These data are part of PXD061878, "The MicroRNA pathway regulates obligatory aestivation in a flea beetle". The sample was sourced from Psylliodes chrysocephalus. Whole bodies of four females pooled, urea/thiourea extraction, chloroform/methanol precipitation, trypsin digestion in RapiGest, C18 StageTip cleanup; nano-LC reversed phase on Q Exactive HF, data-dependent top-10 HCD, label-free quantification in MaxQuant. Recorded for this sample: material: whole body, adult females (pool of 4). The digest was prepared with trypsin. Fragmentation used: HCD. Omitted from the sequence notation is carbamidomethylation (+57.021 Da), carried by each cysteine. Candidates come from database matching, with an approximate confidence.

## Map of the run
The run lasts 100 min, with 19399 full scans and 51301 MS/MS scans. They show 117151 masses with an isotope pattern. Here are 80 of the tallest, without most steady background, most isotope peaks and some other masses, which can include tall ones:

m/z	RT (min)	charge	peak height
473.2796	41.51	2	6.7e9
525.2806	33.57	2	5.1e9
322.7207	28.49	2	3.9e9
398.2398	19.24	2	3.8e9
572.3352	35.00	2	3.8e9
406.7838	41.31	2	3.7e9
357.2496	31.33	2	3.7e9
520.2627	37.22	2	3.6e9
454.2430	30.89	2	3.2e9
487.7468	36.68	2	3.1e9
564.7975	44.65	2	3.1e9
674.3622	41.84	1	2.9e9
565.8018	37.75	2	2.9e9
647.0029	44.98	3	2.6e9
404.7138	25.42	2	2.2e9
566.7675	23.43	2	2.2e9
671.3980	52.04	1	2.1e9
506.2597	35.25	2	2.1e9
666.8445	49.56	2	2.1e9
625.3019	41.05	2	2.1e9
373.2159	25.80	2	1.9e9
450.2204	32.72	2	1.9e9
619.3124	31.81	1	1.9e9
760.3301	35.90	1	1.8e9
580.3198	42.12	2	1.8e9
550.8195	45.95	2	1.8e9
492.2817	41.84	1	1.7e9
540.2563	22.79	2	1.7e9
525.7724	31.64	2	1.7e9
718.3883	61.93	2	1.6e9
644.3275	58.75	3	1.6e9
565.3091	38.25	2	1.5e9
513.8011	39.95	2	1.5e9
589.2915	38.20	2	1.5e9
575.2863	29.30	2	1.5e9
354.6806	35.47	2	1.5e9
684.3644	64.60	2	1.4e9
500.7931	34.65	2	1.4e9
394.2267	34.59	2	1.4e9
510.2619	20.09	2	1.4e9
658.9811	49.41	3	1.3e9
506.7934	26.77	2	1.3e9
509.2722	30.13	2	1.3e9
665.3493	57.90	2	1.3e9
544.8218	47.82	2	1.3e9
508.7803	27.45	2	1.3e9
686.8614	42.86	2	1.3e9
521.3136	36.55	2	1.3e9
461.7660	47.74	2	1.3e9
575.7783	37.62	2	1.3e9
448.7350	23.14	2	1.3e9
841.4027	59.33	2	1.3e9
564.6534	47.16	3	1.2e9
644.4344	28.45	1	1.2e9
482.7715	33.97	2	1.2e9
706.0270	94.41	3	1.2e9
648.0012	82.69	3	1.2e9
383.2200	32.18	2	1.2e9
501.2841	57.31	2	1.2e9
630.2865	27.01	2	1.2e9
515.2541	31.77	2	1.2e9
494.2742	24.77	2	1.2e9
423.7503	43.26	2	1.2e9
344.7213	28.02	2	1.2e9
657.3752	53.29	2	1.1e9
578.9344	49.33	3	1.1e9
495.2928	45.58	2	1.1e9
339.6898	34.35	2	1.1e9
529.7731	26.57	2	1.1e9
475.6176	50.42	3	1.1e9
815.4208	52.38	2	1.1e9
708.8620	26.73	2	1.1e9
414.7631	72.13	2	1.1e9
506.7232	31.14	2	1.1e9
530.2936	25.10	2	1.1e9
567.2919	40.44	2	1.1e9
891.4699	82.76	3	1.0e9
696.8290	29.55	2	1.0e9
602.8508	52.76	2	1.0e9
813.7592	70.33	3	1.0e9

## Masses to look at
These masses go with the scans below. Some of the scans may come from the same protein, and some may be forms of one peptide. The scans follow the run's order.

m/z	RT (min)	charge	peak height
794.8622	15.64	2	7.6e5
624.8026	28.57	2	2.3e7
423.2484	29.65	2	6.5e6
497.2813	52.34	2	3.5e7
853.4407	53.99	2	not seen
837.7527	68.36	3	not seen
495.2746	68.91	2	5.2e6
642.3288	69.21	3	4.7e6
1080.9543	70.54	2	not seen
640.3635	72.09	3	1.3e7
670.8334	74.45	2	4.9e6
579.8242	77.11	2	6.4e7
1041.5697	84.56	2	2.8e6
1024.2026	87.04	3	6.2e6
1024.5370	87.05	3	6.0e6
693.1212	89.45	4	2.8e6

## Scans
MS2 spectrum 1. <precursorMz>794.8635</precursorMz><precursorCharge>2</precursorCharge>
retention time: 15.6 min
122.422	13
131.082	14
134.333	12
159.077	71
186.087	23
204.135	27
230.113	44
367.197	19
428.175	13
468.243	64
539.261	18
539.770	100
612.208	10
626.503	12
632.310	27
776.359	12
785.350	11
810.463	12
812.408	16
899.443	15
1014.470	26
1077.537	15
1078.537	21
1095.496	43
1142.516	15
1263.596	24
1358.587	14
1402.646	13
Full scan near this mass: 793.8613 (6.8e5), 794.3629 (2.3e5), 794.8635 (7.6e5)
Annotation: 204.135 -> y2 +GK | 367.197 -> y3 +Y | 468.243 -> y4 +T | 812.408 -> y8 | 899.443 -> y9 +S | 1014.470 -> y10 +D | 1142.516 -> y11 +Q | 1358.587 -> y13 +SE | 159.077 -> b2 +SA | 230.113 -> b3 +A | 428.175 -> b5-H2O | 131.082 -> a2 | 785.350 -> p-H2O 2+
Likeliest peptide: SAASEQDSGSTVTYGK as its M+1 isotope
Conf.: secure, 99%

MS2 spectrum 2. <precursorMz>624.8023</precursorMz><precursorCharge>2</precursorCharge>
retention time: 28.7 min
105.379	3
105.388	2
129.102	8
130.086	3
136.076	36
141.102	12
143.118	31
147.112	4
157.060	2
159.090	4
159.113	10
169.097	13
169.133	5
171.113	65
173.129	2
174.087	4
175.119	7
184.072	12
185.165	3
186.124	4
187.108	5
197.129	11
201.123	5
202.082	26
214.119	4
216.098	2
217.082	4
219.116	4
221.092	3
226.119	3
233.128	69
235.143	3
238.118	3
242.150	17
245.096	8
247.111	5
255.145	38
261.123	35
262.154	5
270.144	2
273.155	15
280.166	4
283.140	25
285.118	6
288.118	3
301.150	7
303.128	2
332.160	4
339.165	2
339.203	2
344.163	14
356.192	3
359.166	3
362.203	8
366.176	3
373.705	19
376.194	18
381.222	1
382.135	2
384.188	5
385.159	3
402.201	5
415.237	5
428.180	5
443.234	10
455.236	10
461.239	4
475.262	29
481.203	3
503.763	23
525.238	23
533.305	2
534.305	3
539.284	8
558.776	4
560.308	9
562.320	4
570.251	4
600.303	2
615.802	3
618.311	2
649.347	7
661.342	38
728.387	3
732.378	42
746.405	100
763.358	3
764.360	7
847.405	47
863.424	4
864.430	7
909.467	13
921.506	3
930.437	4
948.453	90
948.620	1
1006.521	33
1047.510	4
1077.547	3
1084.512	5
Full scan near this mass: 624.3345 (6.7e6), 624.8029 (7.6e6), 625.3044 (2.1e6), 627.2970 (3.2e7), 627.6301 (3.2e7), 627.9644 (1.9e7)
Annotation: 175.119 -> y1 +R | 262.154 -> y2 +S | 376.194 -> y3 +N | 475.262 -> y4 +V | 661.342 -> y5 +W | 732.378 -> y6 +A | 847.405 -> y7 +D | 948.453 -> y8 +T | 202.082 -> b3 +GGS | 301.150 -> b4 +V | 402.201 -> b5 +T | 359.166 -> y3-NH3 | 930.437 -> y8-H2O | 558.776 -> y10-H2O 2+ | 184.072 -> b3-H2O | 283.140 -> b4-H2O | 384.188 -> b5-H2O | 570.251 -> b7-H2O | 174.087 -> a3 | 273.155 -> a4 | 615.802 -> p-H2O 2+ | 288.118 -> internal TDA | 159.090 -> imm W
Likeliest peptide: GGSVTDAWVNSR
Conf.: secure, 99%
Likely co-fragmented peptide: GLAPYPSSISQK (2+), giving 147.112 -> y1 | 171.113 -> b2 | 242.150 -> b3 | 339.203 -> b4 | 362.203 -> y3 | 562.320 -> y5 | 649.347 -> y6 | 746.405 -> y7 | 909.467 -> y8 | 1006.521 -> y9

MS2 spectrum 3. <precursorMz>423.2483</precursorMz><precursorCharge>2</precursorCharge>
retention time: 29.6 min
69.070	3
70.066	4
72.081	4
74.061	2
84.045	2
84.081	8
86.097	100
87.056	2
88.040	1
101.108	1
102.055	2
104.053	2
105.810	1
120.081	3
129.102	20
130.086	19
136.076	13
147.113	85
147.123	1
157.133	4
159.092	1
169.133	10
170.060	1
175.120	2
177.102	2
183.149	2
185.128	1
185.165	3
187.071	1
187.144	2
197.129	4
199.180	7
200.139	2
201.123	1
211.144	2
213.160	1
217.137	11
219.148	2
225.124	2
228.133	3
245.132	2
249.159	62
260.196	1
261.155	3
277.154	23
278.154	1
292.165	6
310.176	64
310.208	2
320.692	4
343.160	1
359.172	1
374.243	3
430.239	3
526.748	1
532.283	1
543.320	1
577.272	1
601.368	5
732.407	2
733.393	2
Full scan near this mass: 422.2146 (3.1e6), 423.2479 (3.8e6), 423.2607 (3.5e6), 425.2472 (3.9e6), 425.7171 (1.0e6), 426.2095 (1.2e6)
Annotation: 147.113 -> y1 +K | 261.155 -> y2 +N | 374.243 -> y3 +L | 601.368 -> y5 +NI | 732.407 -> y6 +M | 245.132 -> b2 +IM | 359.172 -> b3 +N | 129.102 -> y1-H2O | 130.086 -> y1-NH3 | 217.137 -> a2 | 200.139 -> internal NI-CO | 228.133 -> internal NI | 84.081 -> imm K-NH3 | 86.097 -> imm L/I | 87.056 -> imm N | 101.108 -> imm K | 104.053 -> imm M
Likeliest peptide: IMNILNK
Conf.: secure, 99%

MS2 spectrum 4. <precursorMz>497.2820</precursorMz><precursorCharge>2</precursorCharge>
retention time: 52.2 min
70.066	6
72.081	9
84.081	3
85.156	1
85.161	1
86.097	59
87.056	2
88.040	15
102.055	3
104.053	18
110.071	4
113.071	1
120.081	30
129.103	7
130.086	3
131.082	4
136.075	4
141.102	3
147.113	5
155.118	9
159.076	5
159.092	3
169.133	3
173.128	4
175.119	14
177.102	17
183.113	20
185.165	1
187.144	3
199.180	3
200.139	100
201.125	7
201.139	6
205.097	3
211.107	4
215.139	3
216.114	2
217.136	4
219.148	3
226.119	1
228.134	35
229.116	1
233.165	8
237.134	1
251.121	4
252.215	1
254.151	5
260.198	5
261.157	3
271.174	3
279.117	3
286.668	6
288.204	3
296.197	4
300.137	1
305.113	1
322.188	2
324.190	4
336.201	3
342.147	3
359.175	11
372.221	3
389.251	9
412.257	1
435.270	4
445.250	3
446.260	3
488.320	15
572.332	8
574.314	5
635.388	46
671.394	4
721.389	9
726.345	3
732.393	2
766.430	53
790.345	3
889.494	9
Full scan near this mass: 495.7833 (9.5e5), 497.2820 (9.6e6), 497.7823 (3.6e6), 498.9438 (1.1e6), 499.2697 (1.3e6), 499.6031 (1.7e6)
Annotation: 175.119 -> y1 +R | 288.204 -> y2 +L | 389.251 -> y3 +T | 488.320 -> y4 +V | 635.388 -> y5 +F | 766.430 -> y6 +M | 228.134 -> b2 +NL | 359.175 -> b3 +M | 271.174 -> y2-NH3 | 372.221 -> y3-NH3 | 211.107 -> b2-NH3 | 342.147 -> b3-NH3 | 87.056 -> a1 | 200.139 -> a2 | 173.128 -> internal VT-CO | 183.113 -> internal VT-H2O | 187.144 -> internal TL-CO | 201.125 -> internal VT | 215.139 -> internal TL | 251.121 -> internal MF-CO | 279.117 -> internal MF | 72.081 -> imm V | 86.097 -> imm L/I | 104.053 -> imm M | 120.081 -> imm F
Likeliest peptide: NLMFVTLR
Conf.: secure, 99%

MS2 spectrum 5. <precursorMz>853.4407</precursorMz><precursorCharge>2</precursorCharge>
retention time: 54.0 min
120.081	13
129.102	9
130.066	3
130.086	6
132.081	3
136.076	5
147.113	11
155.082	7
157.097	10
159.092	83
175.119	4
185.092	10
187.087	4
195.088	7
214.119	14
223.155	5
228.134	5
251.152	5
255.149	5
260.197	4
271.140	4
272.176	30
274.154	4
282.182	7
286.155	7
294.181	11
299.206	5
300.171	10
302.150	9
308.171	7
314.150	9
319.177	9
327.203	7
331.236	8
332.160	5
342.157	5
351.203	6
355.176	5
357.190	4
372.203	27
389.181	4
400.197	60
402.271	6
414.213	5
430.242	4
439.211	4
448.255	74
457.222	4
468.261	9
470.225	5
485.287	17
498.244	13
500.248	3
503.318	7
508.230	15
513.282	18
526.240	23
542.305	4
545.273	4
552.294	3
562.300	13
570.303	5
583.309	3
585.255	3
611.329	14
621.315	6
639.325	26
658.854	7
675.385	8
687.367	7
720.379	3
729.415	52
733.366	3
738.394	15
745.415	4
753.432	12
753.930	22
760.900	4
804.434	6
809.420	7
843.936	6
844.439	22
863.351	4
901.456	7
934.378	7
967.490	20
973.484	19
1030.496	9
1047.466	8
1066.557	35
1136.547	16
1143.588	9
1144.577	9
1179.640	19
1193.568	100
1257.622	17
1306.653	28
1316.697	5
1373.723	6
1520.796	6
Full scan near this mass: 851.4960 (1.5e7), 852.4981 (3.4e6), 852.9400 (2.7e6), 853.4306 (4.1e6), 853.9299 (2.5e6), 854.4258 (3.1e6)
Annotation: 147.113 -> y1 +K | 294.181 -> y2 +F | 351.203 -> y3 +G | 448.255 -> y4 +P | 562.300 -> y5 +N | 675.385 -> y6 +L | 967.490 -> y8 +YE | 1066.557 -> y9 +V | 1179.640 -> y10 +I | 1316.697 -> y11 +H | 658.854 -> y11 2+ | 1373.723 -> y12 +G | 687.367 -> y12 2+ | 1520.796 -> y13 +F | 760.900 -> y13 2+ | 809.420 -> y14 2+ +P | 185.092 -> b2 +SP | 332.160 -> b3 +F | 389.181 -> b4 +G | 526.240 -> b5 +H | 639.325 -> b6 +I | 738.394 -> b7 +V | 901.456 -> b8 +Y | 1030.496 -> b9 +E | 1143.588 -> b10 +L | 1257.622 -> b11 +N | 129.102 -> y1-H2O | 130.086 -> y1-NH3 | 430.242 -> y4-H2O | 545.273 -> y5-NH3 | 314.150 -> b3-H2O | 508.230 -> b5-H2O | 621.315 -> b6-H2O | 720.379 -> b7-H2O | 157.097 -> a2 | 498.244 -> a5 | 611.329 -> a6 | 843.936 -> p-H2O 2+ | 302.150 -> internal PFG | 308.171 -> internal GHI | 342.157 -> internal FGH | 439.211 -> internal PFGH | 513.282 -> internal HIVY | 552.294 -> internal PFGHI | 120.081 -> imm F | 136.076 -> imm Y | 844.439 -> p-H2O 2+ 13C
Likeliest peptide: SPFGHIVYELNPGFK as its M+1 isotope
Conf.: secure, 99%

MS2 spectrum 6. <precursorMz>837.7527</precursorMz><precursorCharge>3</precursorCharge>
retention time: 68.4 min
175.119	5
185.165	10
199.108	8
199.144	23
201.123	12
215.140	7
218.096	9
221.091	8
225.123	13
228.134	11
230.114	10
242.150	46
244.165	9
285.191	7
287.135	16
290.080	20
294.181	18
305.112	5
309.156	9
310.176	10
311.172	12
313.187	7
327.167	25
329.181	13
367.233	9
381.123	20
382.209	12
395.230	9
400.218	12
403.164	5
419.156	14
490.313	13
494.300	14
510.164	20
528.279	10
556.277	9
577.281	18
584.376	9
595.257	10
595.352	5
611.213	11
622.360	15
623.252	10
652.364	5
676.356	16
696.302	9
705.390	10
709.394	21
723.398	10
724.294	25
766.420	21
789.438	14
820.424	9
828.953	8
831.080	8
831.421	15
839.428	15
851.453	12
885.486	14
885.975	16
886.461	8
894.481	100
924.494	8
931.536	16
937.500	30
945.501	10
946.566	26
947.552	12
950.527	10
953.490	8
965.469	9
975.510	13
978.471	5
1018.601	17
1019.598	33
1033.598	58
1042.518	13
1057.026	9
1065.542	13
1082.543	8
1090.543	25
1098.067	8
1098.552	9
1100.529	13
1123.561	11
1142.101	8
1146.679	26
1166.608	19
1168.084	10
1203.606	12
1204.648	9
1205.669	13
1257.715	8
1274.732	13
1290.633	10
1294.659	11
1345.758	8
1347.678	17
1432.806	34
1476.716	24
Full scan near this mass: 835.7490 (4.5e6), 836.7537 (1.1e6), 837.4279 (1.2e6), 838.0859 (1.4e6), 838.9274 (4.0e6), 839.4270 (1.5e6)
Annotation: 294.181 -> y2 +FK | 595.352 -> y5 +STL | 652.364 -> y6 +G | 709.394 -> y7 +G | 937.500 -> y9 +VE | 1065.542 -> y10 +Q | 1166.608 -> y11 +T | 1294.659 -> y12 +Q | 894.481 -> y17 2+ | 221.091 -> b2 +GY | 381.123 -> b3 +C | 510.164 -> b4 +E | 623.252 -> b5 +I | 724.294 -> b6 +T | 820.424 -> y8-H2O | 885.486 -> y17-H2O 2+ | 885.975 -> y17-NH3 2+ | 1100.529 -> b10-H2O | 595.257 -> a5 | 696.302 -> a6 | 395.230 -> internal PPSI | 403.164 -> internal CEI | 494.300 -> internal PPSIV | 622.360 -> internal PPSIVQ
Likeliest peptide: GYCEITPPSIVQTQVEGGSTLFK
Conf.: secure, 98%
Likely co-fragmented peptide: LQSAQISPFELSIIK (2+), giving 242.150 -> b2 | 329.181 -> b3 | 400.218 -> b4 | 528.279 -> b5 | 946.566 -> y8 | 1033.598 -> y9 | 1146.679 -> y10 | 1274.732 -> y11 | 1432.806 -> y13

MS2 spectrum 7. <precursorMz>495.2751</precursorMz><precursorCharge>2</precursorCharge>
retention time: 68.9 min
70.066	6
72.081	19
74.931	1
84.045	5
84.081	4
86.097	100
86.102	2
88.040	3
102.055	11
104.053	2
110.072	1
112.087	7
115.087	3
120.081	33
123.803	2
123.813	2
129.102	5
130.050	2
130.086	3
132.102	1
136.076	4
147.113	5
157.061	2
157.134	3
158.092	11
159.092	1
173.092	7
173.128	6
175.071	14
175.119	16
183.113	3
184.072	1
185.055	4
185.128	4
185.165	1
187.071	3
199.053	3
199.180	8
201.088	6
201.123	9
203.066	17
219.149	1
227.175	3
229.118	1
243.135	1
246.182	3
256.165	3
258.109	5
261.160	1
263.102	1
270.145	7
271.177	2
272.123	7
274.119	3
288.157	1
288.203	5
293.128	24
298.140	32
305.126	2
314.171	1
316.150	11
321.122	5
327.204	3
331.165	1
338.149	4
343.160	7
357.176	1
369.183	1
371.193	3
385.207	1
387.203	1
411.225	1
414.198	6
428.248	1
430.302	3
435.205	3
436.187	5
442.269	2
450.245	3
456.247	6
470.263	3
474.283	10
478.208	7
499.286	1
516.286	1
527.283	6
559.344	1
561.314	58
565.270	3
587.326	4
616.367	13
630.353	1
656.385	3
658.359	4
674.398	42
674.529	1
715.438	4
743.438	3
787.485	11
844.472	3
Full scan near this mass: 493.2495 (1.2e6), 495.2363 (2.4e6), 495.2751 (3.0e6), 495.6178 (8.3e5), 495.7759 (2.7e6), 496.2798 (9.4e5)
Annotation: 175.119 -> y1 +R | 288.203 -> y2 +I | 474.283 -> y3 +W | 561.314 -> y4 +S | 674.398 -> y5 +L | 787.485 -> y6 +L | 203.066 -> b2 +DS | 316.150 -> b3 +L | 158.092 -> y1-NH3 | 271.177 -> y2-NH3 | 656.385 -> y5-H2O | 185.055 -> b2-H2O | 298.140 -> b3-H2O | 411.225 -> b4-H2O | 88.040 -> a1 | 175.071 -> a2 | 288.157 -> a3 | 173.128 -> internal SL-CO | 183.113 -> internal SL-H2O | 199.180 -> internal LL-CO | 201.123 -> internal SL | 227.175 -> internal LL | 274.119 -> internal SW | 387.203 -> internal LSW | 86.097 -> imm L/I | 112.087 -> imm R-NH3 | 159.092 -> imm W
Likeliest peptide: DSLLSWIR
Conf.: secure, 99%
Likely co-fragmented peptide: AEAAIAIEVGEALVK (3+), giving 147.113 -> y1 | 201.088 -> b2 | 246.182 -> y2 | 272.123 -> b3 | 343.160 -> b4 | 430.302 -> y4 | 456.247 -> b5 | 527.283 -> b6 | 559.344 -> y5 | 616.367 -> y6 | 715.438 -> y7 | 844.472 -> y8

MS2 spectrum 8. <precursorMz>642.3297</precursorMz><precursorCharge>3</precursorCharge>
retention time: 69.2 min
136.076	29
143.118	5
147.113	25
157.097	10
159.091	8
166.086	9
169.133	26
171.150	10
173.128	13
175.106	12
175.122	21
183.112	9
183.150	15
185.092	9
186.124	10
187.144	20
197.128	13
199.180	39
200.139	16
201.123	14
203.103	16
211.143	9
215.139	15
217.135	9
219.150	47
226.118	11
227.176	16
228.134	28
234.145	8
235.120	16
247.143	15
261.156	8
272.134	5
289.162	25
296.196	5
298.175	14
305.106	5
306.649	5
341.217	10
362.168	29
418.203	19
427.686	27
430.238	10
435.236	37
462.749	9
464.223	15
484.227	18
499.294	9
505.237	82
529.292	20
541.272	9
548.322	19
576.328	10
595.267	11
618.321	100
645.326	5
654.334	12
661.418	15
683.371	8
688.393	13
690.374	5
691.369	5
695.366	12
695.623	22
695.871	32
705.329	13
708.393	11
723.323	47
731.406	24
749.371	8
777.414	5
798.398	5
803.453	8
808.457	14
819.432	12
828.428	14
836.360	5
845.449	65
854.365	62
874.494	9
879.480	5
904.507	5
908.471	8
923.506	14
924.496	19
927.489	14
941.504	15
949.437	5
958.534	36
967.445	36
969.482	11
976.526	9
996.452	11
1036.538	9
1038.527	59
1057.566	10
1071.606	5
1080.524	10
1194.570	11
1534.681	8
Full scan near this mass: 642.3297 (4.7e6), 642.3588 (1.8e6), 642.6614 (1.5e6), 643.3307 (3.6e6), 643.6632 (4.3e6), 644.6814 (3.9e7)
Annotation: 175.122 -> y1 +R | 289.162 -> y2 +N | 418.203 -> y3 +E | 505.237 -> y4 +S | 618.321 -> y5 +L | 731.406 -> y6 +L | 845.449 -> y7 +N | 958.534 -> y8 +L | 1071.606 -> y9 +L | 235.120 -> b2 +HP | 464.223 -> b4 +TQ | 595.267 -> b5 +M | 723.323 -> b6 +Q | 362.168 -> b6 2+ | 854.365 -> b7 +M | 427.686 -> b7 2+ | 967.445 -> b8 +L | 484.227 -> b8 2+ | 1080.524 -> b9 +L | 1194.570 -> b10 +N | 654.334 -> b11 2+ +L | 272.134 -> y2-NH3 | 828.428 -> y7-NH3 | 941.504 -> y8-NH3 | 836.360 -> b7-H2O | 949.437 -> b8-H2O | 645.326 -> b11-H2O 2+ | 173.128 -> internal LS-CO | 183.112 -> internal LS-H2O | 199.180 -> internal LL-CO | 200.139 -> internal LN-CO | 201.123 -> internal LS | 227.176 -> internal LL | 228.134 -> internal LN | 341.217 -> internal LLN
Likeliest peptide: HPTQMQMLLNLLSENR
Conf.: secure, 99%

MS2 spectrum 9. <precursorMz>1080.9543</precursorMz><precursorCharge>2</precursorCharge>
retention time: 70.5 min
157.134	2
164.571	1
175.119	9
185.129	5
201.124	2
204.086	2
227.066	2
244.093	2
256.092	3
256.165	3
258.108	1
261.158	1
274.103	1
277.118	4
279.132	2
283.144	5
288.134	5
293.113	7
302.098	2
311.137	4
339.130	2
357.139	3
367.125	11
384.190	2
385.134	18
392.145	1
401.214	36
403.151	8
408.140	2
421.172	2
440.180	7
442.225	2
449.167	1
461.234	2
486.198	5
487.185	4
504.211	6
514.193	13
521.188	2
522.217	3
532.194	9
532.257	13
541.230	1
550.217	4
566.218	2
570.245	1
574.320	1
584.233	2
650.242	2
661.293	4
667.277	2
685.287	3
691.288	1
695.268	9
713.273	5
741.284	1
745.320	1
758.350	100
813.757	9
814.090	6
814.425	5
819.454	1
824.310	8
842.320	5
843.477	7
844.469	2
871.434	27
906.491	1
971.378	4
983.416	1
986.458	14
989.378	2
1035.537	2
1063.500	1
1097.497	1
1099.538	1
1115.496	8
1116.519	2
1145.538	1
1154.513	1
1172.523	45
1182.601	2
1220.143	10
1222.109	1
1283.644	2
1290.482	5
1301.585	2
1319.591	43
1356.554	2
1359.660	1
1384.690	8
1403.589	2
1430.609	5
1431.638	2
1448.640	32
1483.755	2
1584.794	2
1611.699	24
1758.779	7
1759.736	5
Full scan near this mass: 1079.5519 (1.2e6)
Annotation: 175.119 -> y1 +R | 401.214 -> y3 +PE | 532.257 -> y4 +M | 661.293 -> y5 +E | 758.350 -> y6 +P | 871.434 -> y7 +I | 986.458 -> y8 +D | 1115.496 -> y9 +E | 1172.523 -> y10 +G | 1319.591 -> y11 +F | 1448.640 -> y12 +E | 1611.699 -> y13 +Y | 1758.779 -> y14 +F | 302.098 -> b3 +EDG | 403.151 -> b4 +T | 550.217 -> b5 +F | 713.273 -> b6 +Y | 842.320 -> b7 +E | 989.378 -> b8 +F | 1290.482 -> b11 +GED | 384.190 -> y3-NH3 | 1097.497 -> y9-H2O | 1154.513 -> y10-H2O | 1301.585 -> y11-H2O | 1430.609 -> y12-H2O | 227.066 -> b2-H2O | 385.134 -> b4-H2O | 532.194 -> b5-H2O | 695.268 -> b6-H2O | 824.310 -> b7-H2O | 971.378 -> b8-H2O | 274.103 -> a3 | 522.217 -> a5 | 685.287 -> a6 | 277.118 -> internal EF | 283.144 -> internal FY-CO | 293.113 -> internal YE | 311.137 -> internal FY | 421.172 -> internal DGTF | 440.180 -> internal FYE | 449.167 -> internal FGED | 487.185 -> internal EMPE | 541.230 -> internal TFYE
Likeliest peptide: EDGTFYEFGEDIPEMPER
Conf.: secure, 99%

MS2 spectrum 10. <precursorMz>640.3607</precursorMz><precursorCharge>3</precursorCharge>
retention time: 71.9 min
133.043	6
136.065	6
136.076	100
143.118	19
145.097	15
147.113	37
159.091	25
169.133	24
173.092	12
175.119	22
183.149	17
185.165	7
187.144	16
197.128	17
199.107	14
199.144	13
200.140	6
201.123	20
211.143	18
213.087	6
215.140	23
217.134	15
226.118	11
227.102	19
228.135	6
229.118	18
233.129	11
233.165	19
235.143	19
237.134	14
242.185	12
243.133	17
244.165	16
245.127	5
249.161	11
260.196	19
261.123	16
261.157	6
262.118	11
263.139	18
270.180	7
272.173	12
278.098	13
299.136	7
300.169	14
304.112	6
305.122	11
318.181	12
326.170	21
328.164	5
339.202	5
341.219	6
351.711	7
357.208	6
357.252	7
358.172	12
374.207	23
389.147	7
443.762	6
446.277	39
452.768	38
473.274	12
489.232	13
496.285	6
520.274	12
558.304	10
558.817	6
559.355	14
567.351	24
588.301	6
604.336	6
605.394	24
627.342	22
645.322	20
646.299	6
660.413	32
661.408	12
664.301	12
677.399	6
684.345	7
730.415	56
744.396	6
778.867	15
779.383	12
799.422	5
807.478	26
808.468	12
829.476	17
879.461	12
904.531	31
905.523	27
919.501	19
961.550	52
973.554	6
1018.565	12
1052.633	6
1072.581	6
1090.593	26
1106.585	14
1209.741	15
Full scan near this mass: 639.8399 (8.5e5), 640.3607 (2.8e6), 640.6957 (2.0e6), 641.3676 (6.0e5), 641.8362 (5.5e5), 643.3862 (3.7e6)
Annotation: 147.113 -> y1 +K | 260.196 -> y2 +I | 446.277 -> y3 +W | 559.355 -> y4 +I | 660.413 -> y5 +T | 807.478 -> y6 +F | 904.531 -> y7 +P | 452.768 -> y7 2+ | 961.550 -> y8 +G | 1090.593 -> y9 +E | 242.185 -> b2 +LK | 357.208 -> b3 +D | 567.351 -> b5 +PI | 730.415 -> b6 +Y | 829.476 -> b7 +V | 443.762 -> y7-H2O 2+ | 1072.581 -> y9-H2O | 339.202 -> b3-H2O | 326.170 -> internal DPI | 374.207 -> internal PIY | 473.274 -> internal PIYV | 489.232 -> internal DPIY | 136.076 -> imm Y | 159.091 -> imm W
Likeliest peptide: LKDPIYVEGPFTIWIK
Conf.: secure, 99%

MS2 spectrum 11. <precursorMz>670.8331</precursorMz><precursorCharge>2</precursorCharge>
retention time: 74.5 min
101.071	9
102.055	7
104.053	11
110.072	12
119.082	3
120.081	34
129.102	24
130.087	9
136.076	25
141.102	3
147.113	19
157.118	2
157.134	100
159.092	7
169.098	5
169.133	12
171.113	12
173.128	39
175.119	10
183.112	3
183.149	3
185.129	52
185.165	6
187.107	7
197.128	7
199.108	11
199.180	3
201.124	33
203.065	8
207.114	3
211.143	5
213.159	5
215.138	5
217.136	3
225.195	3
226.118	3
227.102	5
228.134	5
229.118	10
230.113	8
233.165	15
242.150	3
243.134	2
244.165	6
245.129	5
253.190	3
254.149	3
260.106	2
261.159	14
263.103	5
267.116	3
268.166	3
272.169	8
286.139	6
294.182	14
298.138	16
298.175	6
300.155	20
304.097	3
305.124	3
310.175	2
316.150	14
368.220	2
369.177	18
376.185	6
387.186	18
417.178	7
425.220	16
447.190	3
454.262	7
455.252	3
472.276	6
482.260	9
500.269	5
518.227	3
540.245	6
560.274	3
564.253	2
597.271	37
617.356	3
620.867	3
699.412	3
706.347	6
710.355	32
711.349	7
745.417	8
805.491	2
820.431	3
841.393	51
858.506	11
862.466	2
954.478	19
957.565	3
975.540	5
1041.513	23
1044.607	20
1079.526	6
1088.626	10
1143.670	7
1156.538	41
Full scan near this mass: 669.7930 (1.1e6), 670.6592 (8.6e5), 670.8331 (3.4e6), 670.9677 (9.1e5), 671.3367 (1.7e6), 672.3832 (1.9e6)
Annotation: 147.113 -> y1 +K | 294.182 -> y2 +F | 425.220 -> y3 +M | 540.245 -> y4 +D | 597.271 -> y5 +G | 710.355 -> y6 +L | 841.393 -> y7 +M | 954.478 -> y8 +L | 1041.513 -> y9 +S | 1156.538 -> y10 +D | 185.129 -> b2 +AL | 300.155 -> b3 +D | 387.186 -> b4 +S | 500.269 -> b5 +L | 129.102 -> y1-H2O | 130.087 -> y1-NH3 | 369.177 -> b4-H2O | 482.260 -> b5-H2O | 157.134 -> a2 | 472.276 -> a5 | 171.113 -> internal LG | 173.128 -> internal SL-CO | 183.112 -> internal SL-H2O | 201.124 -> internal SL | 203.065 -> internal DS | 217.136 -> internal LM-CO | 229.118 -> internal LD | 245.129 -> internal LM | 286.139 -> internal LGD | 298.138 -> internal LDS-H2O | 304.097 -> internal GDM | 316.150 -> internal LDS | 417.178 -> internal MLGD | 447.190 -> internal DSLM | 104.053 -> imm M | 120.081 -> imm F
Likeliest peptide: ALDSLMLGDMFK
Conf.: secure, 99%

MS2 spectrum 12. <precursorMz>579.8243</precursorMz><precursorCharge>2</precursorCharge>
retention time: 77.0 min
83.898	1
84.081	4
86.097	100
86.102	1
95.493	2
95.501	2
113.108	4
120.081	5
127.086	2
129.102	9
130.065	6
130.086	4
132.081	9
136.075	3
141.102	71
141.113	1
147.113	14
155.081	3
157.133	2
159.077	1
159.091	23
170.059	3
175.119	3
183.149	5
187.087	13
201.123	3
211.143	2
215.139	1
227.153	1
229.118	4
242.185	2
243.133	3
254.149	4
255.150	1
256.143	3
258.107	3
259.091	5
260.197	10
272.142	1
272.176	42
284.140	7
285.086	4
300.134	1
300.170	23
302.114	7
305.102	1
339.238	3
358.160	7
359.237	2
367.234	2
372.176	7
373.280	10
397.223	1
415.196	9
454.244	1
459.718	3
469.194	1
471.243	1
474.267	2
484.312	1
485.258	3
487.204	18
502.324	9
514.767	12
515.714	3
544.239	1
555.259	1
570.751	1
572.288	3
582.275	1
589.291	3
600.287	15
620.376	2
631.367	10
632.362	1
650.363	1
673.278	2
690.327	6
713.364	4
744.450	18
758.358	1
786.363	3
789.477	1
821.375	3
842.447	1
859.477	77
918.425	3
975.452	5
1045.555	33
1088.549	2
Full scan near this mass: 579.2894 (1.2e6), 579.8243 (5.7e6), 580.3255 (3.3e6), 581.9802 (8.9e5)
Annotation: 147.113 -> y1 +K | 260.197 -> y2 +L | 373.280 -> y3 +L | 502.324 -> y4 +E | 631.367 -> y5 +E | 744.450 -> y6 +L | 859.477 -> y7 +D | 1045.555 -> y8 +W | 300.170 -> b2 +IW | 415.196 -> b3 +D | 786.363 -> b6 +LEE | 129.102 -> y1-H2O | 130.086 -> y1-NH3 | 242.185 -> y2-H2O | 484.312 -> y4-H2O | 842.447 -> y7-NH3 | 514.767 -> y8-NH3 2+ | 272.176 -> a2 | 201.123 -> internal DL-CO | 215.139 -> internal LE-CO | 229.118 -> internal DL | 243.133 -> internal LE | 259.091 -> internal EE | 302.114 -> internal WD | 358.160 -> internal DLE | 372.176 -> internal LEE | 485.258 -> internal LEEL | 487.204 -> internal DLEE | 544.239 -> internal WDLE | 84.081 -> imm K-NH3 | 86.097 -> imm L/I | 159.091 -> imm W
Likeliest peptide: IWDLEELLK
Conf.: secure, 99%

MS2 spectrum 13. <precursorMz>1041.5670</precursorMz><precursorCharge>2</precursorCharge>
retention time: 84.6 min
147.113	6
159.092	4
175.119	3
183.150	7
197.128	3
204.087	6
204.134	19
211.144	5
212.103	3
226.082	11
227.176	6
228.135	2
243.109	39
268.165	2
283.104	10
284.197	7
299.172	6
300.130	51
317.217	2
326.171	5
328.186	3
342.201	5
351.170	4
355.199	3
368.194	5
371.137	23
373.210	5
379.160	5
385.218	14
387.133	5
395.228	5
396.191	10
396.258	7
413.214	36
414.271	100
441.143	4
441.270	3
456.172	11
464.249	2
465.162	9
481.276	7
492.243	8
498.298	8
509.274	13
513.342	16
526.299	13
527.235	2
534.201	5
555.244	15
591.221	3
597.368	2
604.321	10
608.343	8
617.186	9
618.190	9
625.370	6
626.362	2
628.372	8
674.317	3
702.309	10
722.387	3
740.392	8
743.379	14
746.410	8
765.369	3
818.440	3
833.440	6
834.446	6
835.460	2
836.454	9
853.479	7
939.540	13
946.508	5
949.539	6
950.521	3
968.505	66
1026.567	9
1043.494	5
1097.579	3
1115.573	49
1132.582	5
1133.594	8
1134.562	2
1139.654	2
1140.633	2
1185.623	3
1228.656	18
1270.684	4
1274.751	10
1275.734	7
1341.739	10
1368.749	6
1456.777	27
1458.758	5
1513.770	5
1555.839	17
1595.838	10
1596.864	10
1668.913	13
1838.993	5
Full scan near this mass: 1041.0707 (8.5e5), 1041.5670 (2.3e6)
Annotation: 147.113 -> y1 +K | 204.134 -> y2 +G | 317.217 -> y3 +I | 414.271 -> y4 +P | 513.342 -> y5 +V | 628.372 -> y6 +D | 968.505 -> y9 +PNE | 1115.573 -> y10 +F | 1228.656 -> y11 +L | 1341.739 -> y12 +L | 1456.777 -> y13 +D | 1555.839 -> y14 +V | 1668.913 -> y15 +L | 243.109 -> b2 +NQ | 300.130 -> b3 +G | 413.214 -> b4 +L | 526.299 -> b5 +L | 625.370 -> b6 +V | 740.392 -> b7 +D | 853.479 -> b8 +L | 396.258 -> y4-H2O | 226.082 -> b2-NH3 | 283.104 -> b3-NH3 | 396.191 -> b4-NH3 | 509.274 -> b5-NH3 | 608.343 -> b6-NH3 | 722.387 -> b7-H2O | 835.460 -> b8-H2O | 836.454 -> b8-NH3 | 949.539 -> b9-NH3 | 385.218 -> a4 | 597.368 -> a6 | 183.150 -> internal PI-CO | 197.128 -> internal VP | 211.144 -> internal PI | 212.103 -> internal PN | 227.176 -> internal LL | 268.165 -> internal PIG | 284.197 -> internal GLL | 299.172 -> internal QGL | 328.186 -> internal LVD | 342.201 -> internal DLL | 441.270 -> internal LLVD | 456.172 -> internal PNED | 555.244 -> internal PNEDV
Likeliest peptide: NQGLLVDLLFPNEDVPIGK as its M+1 isotope
Conf.: secure, 99%

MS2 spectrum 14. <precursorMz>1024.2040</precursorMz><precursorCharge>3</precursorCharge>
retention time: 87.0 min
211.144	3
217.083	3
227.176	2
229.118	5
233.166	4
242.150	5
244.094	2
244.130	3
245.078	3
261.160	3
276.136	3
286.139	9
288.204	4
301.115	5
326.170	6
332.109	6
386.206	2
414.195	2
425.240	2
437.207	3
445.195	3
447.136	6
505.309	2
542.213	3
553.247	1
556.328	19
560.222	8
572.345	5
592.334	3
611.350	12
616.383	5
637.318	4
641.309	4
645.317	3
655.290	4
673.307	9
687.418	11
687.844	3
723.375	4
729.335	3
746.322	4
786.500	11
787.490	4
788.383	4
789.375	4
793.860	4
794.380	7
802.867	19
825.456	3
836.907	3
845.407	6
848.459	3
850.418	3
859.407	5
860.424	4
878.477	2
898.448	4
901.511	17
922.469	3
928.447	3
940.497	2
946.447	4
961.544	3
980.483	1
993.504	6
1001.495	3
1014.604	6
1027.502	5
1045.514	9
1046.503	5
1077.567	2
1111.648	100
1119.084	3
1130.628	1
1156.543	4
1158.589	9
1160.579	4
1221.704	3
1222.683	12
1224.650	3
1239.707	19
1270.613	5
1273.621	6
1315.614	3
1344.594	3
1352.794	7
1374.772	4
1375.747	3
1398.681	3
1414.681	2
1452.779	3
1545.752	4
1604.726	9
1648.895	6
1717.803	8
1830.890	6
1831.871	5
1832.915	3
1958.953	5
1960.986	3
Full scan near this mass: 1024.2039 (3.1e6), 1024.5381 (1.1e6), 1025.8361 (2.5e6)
Annotation: 288.204 -> y2 +LR | 616.383 -> y5 +NTL | 687.418 -> y6 +A | 901.511 -> y8 +DV | 1014.604 -> y9 +I | 1111.648 -> y10 +P | 556.328 -> y10 2+ | 1239.707 -> y11 +Q | 1352.794 -> y12 +L | 848.459 -> y15 2+ +DDL | 261.160 -> b2 +IF | 641.309 -> b5 +DQH | 788.383 -> b6 +F | 845.407 -> b7 +G | 946.447 -> b8 +T | 1045.514 -> b9 +V | 1158.589 -> b10 +L | 1273.621 -> b11 +D | 637.318 -> b11 2+ | 687.844 -> b12 2+ +T | 1604.726 -> b14 +DD | 802.867 -> b14 2+ | 1717.803 -> b15 +L | 859.407 -> b15 2+ | 1830.890 -> b16 +L | 1958.953 -> b17 +Q | 1221.704 -> y11-H2O | 1222.683 -> y11-NH3 | 611.350 -> y11-H2O 2+ | 414.195 -> b7-H2O 2+ | 928.447 -> b8-H2O | 1027.502 -> b9-H2O | 793.860 -> b14-H2O 2+ | 850.418 -> b15-H2O 2+ | 233.166 -> a2 | 211.144 -> internal PI | 217.083 -> internal DT | 227.176 -> internal LL | 229.118 -> internal LD | 242.150 -> internal LQ | 244.094 -> internal DQ | 286.139 -> internal DVA | 326.170 -> internal PID | 332.109 -> internal DTD | 386.206 -> internal VANT | 425.240 -> internal PIDV | 445.195 -> internal LDTD | 447.136 -> internal DTDD
Likeliest peptide: IFDQHFGTVLDTDDLLQPIDVANTLLR as its M+1 isotope
Conf.: secure, 99%

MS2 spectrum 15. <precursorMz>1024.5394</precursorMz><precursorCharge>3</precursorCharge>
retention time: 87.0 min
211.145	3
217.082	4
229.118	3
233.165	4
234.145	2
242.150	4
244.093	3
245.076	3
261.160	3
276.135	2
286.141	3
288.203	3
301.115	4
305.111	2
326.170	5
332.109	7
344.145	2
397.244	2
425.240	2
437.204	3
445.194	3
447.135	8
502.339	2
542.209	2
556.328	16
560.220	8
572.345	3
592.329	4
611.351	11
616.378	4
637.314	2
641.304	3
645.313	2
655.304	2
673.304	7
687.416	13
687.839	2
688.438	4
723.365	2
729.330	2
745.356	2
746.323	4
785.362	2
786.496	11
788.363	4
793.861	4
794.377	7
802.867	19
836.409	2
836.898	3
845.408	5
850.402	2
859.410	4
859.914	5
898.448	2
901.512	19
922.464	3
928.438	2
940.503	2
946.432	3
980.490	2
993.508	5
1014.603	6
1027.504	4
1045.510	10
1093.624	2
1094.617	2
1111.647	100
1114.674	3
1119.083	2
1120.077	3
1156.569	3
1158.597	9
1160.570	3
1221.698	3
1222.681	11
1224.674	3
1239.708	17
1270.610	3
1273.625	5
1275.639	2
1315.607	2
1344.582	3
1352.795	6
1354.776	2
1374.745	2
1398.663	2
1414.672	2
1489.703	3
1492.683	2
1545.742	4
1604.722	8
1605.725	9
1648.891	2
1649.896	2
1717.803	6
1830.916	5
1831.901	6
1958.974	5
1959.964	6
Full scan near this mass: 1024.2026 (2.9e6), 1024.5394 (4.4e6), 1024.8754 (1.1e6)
Annotation: 288.203 -> y2 +LR | 502.339 -> y4 +TL | 616.378 -> y5 +N | 687.416 -> y6 +A | 786.496 -> y7 +V | 901.512 -> y8 +D | 1014.603 -> y9 +I | 1111.647 -> y10 +P | 556.328 -> y10 2+ | 1239.708 -> y11 +Q | 1352.795 -> y12 +L | 261.160 -> b2 +IF | 641.304 -> b5 +DQH | 788.363 -> b6 +F | 845.408 -> b7 +G | 946.432 -> b8 +T | 1045.510 -> b9 +V | 1158.597 -> b10 +L | 1273.625 -> b11 +D | 637.314 -> b11 2+ | 687.839 -> b12 2+ +T | 1489.703 -> b13 +D | 745.356 -> b13 2+ | 1604.722 -> b14 +D | 802.867 -> b14 2+ | 1717.803 -> b15 +L | 859.410 -> b15 2+ | 1830.916 -> b16 +L | 1958.974 -> b17 +Q | 1093.624 -> y10-H2O | 1094.617 -> y10-NH3 | 1221.698 -> y11-H2O | 1222.681 -> y11-NH3 | 611.351 -> y11-H2O 2+ | 928.438 -> b8-H2O | 1027.504 -> b9-H2O | 793.861 -> b14-H2O 2+ | 850.402 -> b15-H2O 2+ | 1275.639 -> b23-H2O 2+ | 233.165 -> a2 | 211.145 -> internal PI | 217.082 -> internal DT | 229.118 -> internal LD | 242.150 -> internal LQ | 244.093 -> internal DQ | 286.141 -> internal DVA | 326.170 -> internal PID | 332.109 -> internal DTD | 344.145 -> internal DDL | 425.240 -> internal PIDV | 445.194 -> internal LDTD | 447.135 -> internal DTDD | 859.914 -> b15 2+ 13C | 1605.725 -> b14 13C | 1959.964 -> b17 13C
Likeliest peptide: IFDQHFGTVLDTDDLLQPIDVANTLLR as its M+2 isotope
Conf.: secure, 99%

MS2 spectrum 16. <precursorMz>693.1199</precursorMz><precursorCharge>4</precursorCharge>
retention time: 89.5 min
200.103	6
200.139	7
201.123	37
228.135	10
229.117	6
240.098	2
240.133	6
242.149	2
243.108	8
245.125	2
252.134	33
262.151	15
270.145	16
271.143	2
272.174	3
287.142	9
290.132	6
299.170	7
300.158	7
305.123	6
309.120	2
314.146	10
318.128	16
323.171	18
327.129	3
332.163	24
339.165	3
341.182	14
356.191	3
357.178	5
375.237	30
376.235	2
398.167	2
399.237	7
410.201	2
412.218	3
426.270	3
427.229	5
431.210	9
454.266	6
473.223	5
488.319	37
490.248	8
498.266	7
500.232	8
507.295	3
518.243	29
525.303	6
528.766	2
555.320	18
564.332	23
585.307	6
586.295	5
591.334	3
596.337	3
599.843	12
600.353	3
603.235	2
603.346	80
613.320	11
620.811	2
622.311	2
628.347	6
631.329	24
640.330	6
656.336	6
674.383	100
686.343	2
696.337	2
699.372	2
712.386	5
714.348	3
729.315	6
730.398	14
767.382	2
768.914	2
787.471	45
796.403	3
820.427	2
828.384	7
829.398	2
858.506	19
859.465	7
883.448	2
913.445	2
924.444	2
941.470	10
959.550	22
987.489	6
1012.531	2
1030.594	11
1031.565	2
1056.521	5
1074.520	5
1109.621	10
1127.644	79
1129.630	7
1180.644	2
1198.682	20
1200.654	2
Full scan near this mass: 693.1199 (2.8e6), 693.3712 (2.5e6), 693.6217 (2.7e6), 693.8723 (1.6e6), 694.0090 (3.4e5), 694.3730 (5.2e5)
Annotation: 375.237 -> y3 +VSR[Methyl] | 488.319 -> y4 +I | 603.346 -> y5 +D | 674.383 -> y6 +A | 787.471 -> y7 +L | 858.506 -> y8 +A | 959.550 -> y9 +T | 1030.594 -> y10 +A | 1127.644 -> y11 +P | 564.332 -> y11 2+ | 1198.682 -> y12 +A | 599.843 -> y12 2+ | 201.123 -> b2 +SL | 332.163 -> b3 +M | 518.243 -> b4 +W | 631.329 -> b5 +I | 730.398 -> b6 +V | 987.489 -> b8 +EQ | 1074.520 -> b9 +S | 1109.621 -> y11-H2O | 555.320 -> y11-H2O 2+ | 591.334 -> y12-NH3 2+ | 768.914 -> y15-NH3 2+ | 500.232 -> b4-H2O | 613.320 -> b5-H2O | 712.386 -> b6-H2O | 1056.521 -> b9-H2O | 490.248 -> a4 | 200.103 -> internal AQ | 200.139 -> internal NI-CO | 228.135 -> internal NI | 229.117 -> internal VE | 240.133 -> internal APA | 243.108 -> internal QN | 252.134 -> internal PAT-H2O | 270.145 -> internal PAT | 290.132 -> internal MW-CO | 299.170 -> internal NIA | 300.158 -> internal LAD | 314.146 -> internal AQN | 318.128 -> internal MW | 339.165 -> internal VEQ-H2O | 341.182 -> internal APAT | 356.191 -> internal QNI | 357.178 -> internal VEQ | 399.237 -> internal WIV | 427.229 -> internal AQNI | 431.210 -> internal LMW | 454.266 -> internal PATAL | 525.303 -> internal PATALA
Likeliest peptide: SLMWIVEQSAAQNIAPATALADIVSR[Methyl]
Conf.: outside chance, 15%
Other contenders: SLMWIVEQSAAQNIAPATALAD[Methyl]IVSR (outside chance, 10%); something unlisted (favoured, 75%)

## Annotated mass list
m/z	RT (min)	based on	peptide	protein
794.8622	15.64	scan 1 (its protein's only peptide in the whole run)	SAASEQDSGSTVTYGK as its M+1 isotope	SHSP domain-containing protein (A0A9P0CPC5) (rests on one peptide)
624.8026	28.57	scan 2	GGSVTDAWVNSR	Uncharacterized protein (A0A9P0CZD6)
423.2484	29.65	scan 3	IMNILNK	RRM domain-containing protein (A0A9P0CMB6)
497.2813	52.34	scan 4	NLMFVTLR	Asparagine--tRNA ligase, cytoplasmic (A0A9P0D5D8)
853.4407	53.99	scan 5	SPFGHIVYELNPGFK as its M+1 isotope	Asparagine--tRNA ligase, cytoplasmic (A0A9P0D5D8)
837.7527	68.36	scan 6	GYCEITPPSIVQTQVEGGSTLFK	Asparagine--tRNA ligase, cytoplasmic (A0A9P0D5D8)
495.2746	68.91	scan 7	DSLLSWIR	Evolutionarily conserved signaling intermediate in Toll pathway, mitochondrial (A0A9P0CNI1)
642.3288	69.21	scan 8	HPTQMQMLLNLLSENR	RRM domain-containing protein (A0A9P0CMB6)
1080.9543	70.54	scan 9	EDGTFYEFGEDIPEMPER	Asparagine--tRNA ligase, cytoplasmic (A0A9P0D5D8)
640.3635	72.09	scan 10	LKDPIYVEGPFTIWIK	Evolutionarily conserved signaling intermediate in Toll pathway, mitochondrial (A0A9P0CNI1)
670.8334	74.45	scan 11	ALDSLMLGDMFK	RRM domain-containing protein (A0A9P0CMB6)
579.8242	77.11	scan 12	IWDLEELLK	Asparagine--tRNA ligase, cytoplasmic (A0A9P0D5D8)
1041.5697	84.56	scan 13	NQGLLVDLLFPNEDVPIGK as its M+1 isotope	RRM domain-containing protein (A0A9P0CMB6)
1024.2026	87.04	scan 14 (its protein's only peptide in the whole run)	IFDQHFGTVLDTDDLLQPIDVANTLLR as its M+1 isotope	SHSP domain-containing protein (A0A9P0CPC5) (rests on one peptide)
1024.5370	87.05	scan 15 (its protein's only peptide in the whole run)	IFDQHFGTVLDTDDLLQPIDVANTLLR as its M+2 isotope	SHSP domain-containing protein (A0A9P0CPC5) (rests on one peptide)
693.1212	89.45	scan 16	SLMWIVEQSAAQNIAPATALADIVSR[Methyl] (only a guess)	Uncharacterized protein (A0A9P0CZD6), if the peptide is right

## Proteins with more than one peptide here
- Scans 1, 14 and 15: 2 peptides of SHSP domain-containing protein (PSYICH_LOCUS5175, A0A9P0CPC5). These scans cover residues 24-50 and 61-76 of its 192 residues.
- Scans 3, 8, 11 and 13: 4 peptides of RRM domain-containing protein (PSYICH_LOCUS3988, A0A9P0CMB6). These scans cover residues 274-292, 368-383, 430-436 and 471-482 of its 486 residues.
- Scans 4, 5, 6, 9 and 12: 5 peptides of Asparagine--tRNA ligase, cytoplasmic (PSYICH_LOCUS12245, A0A9P0D5D8). These scans cover residues 146-153, 267-289, 371-385, 411-428 and 482-490 of its 551 residues.
- Scans 7 and 10: 2 peptides of Evolutionarily conserved signaling intermediate in Toll pathway, mitochondrial (PSYICH_LOCUS6716, A0A9P0CNI1). These scans cover residues 252-267 and 337-344 of its 392 residues.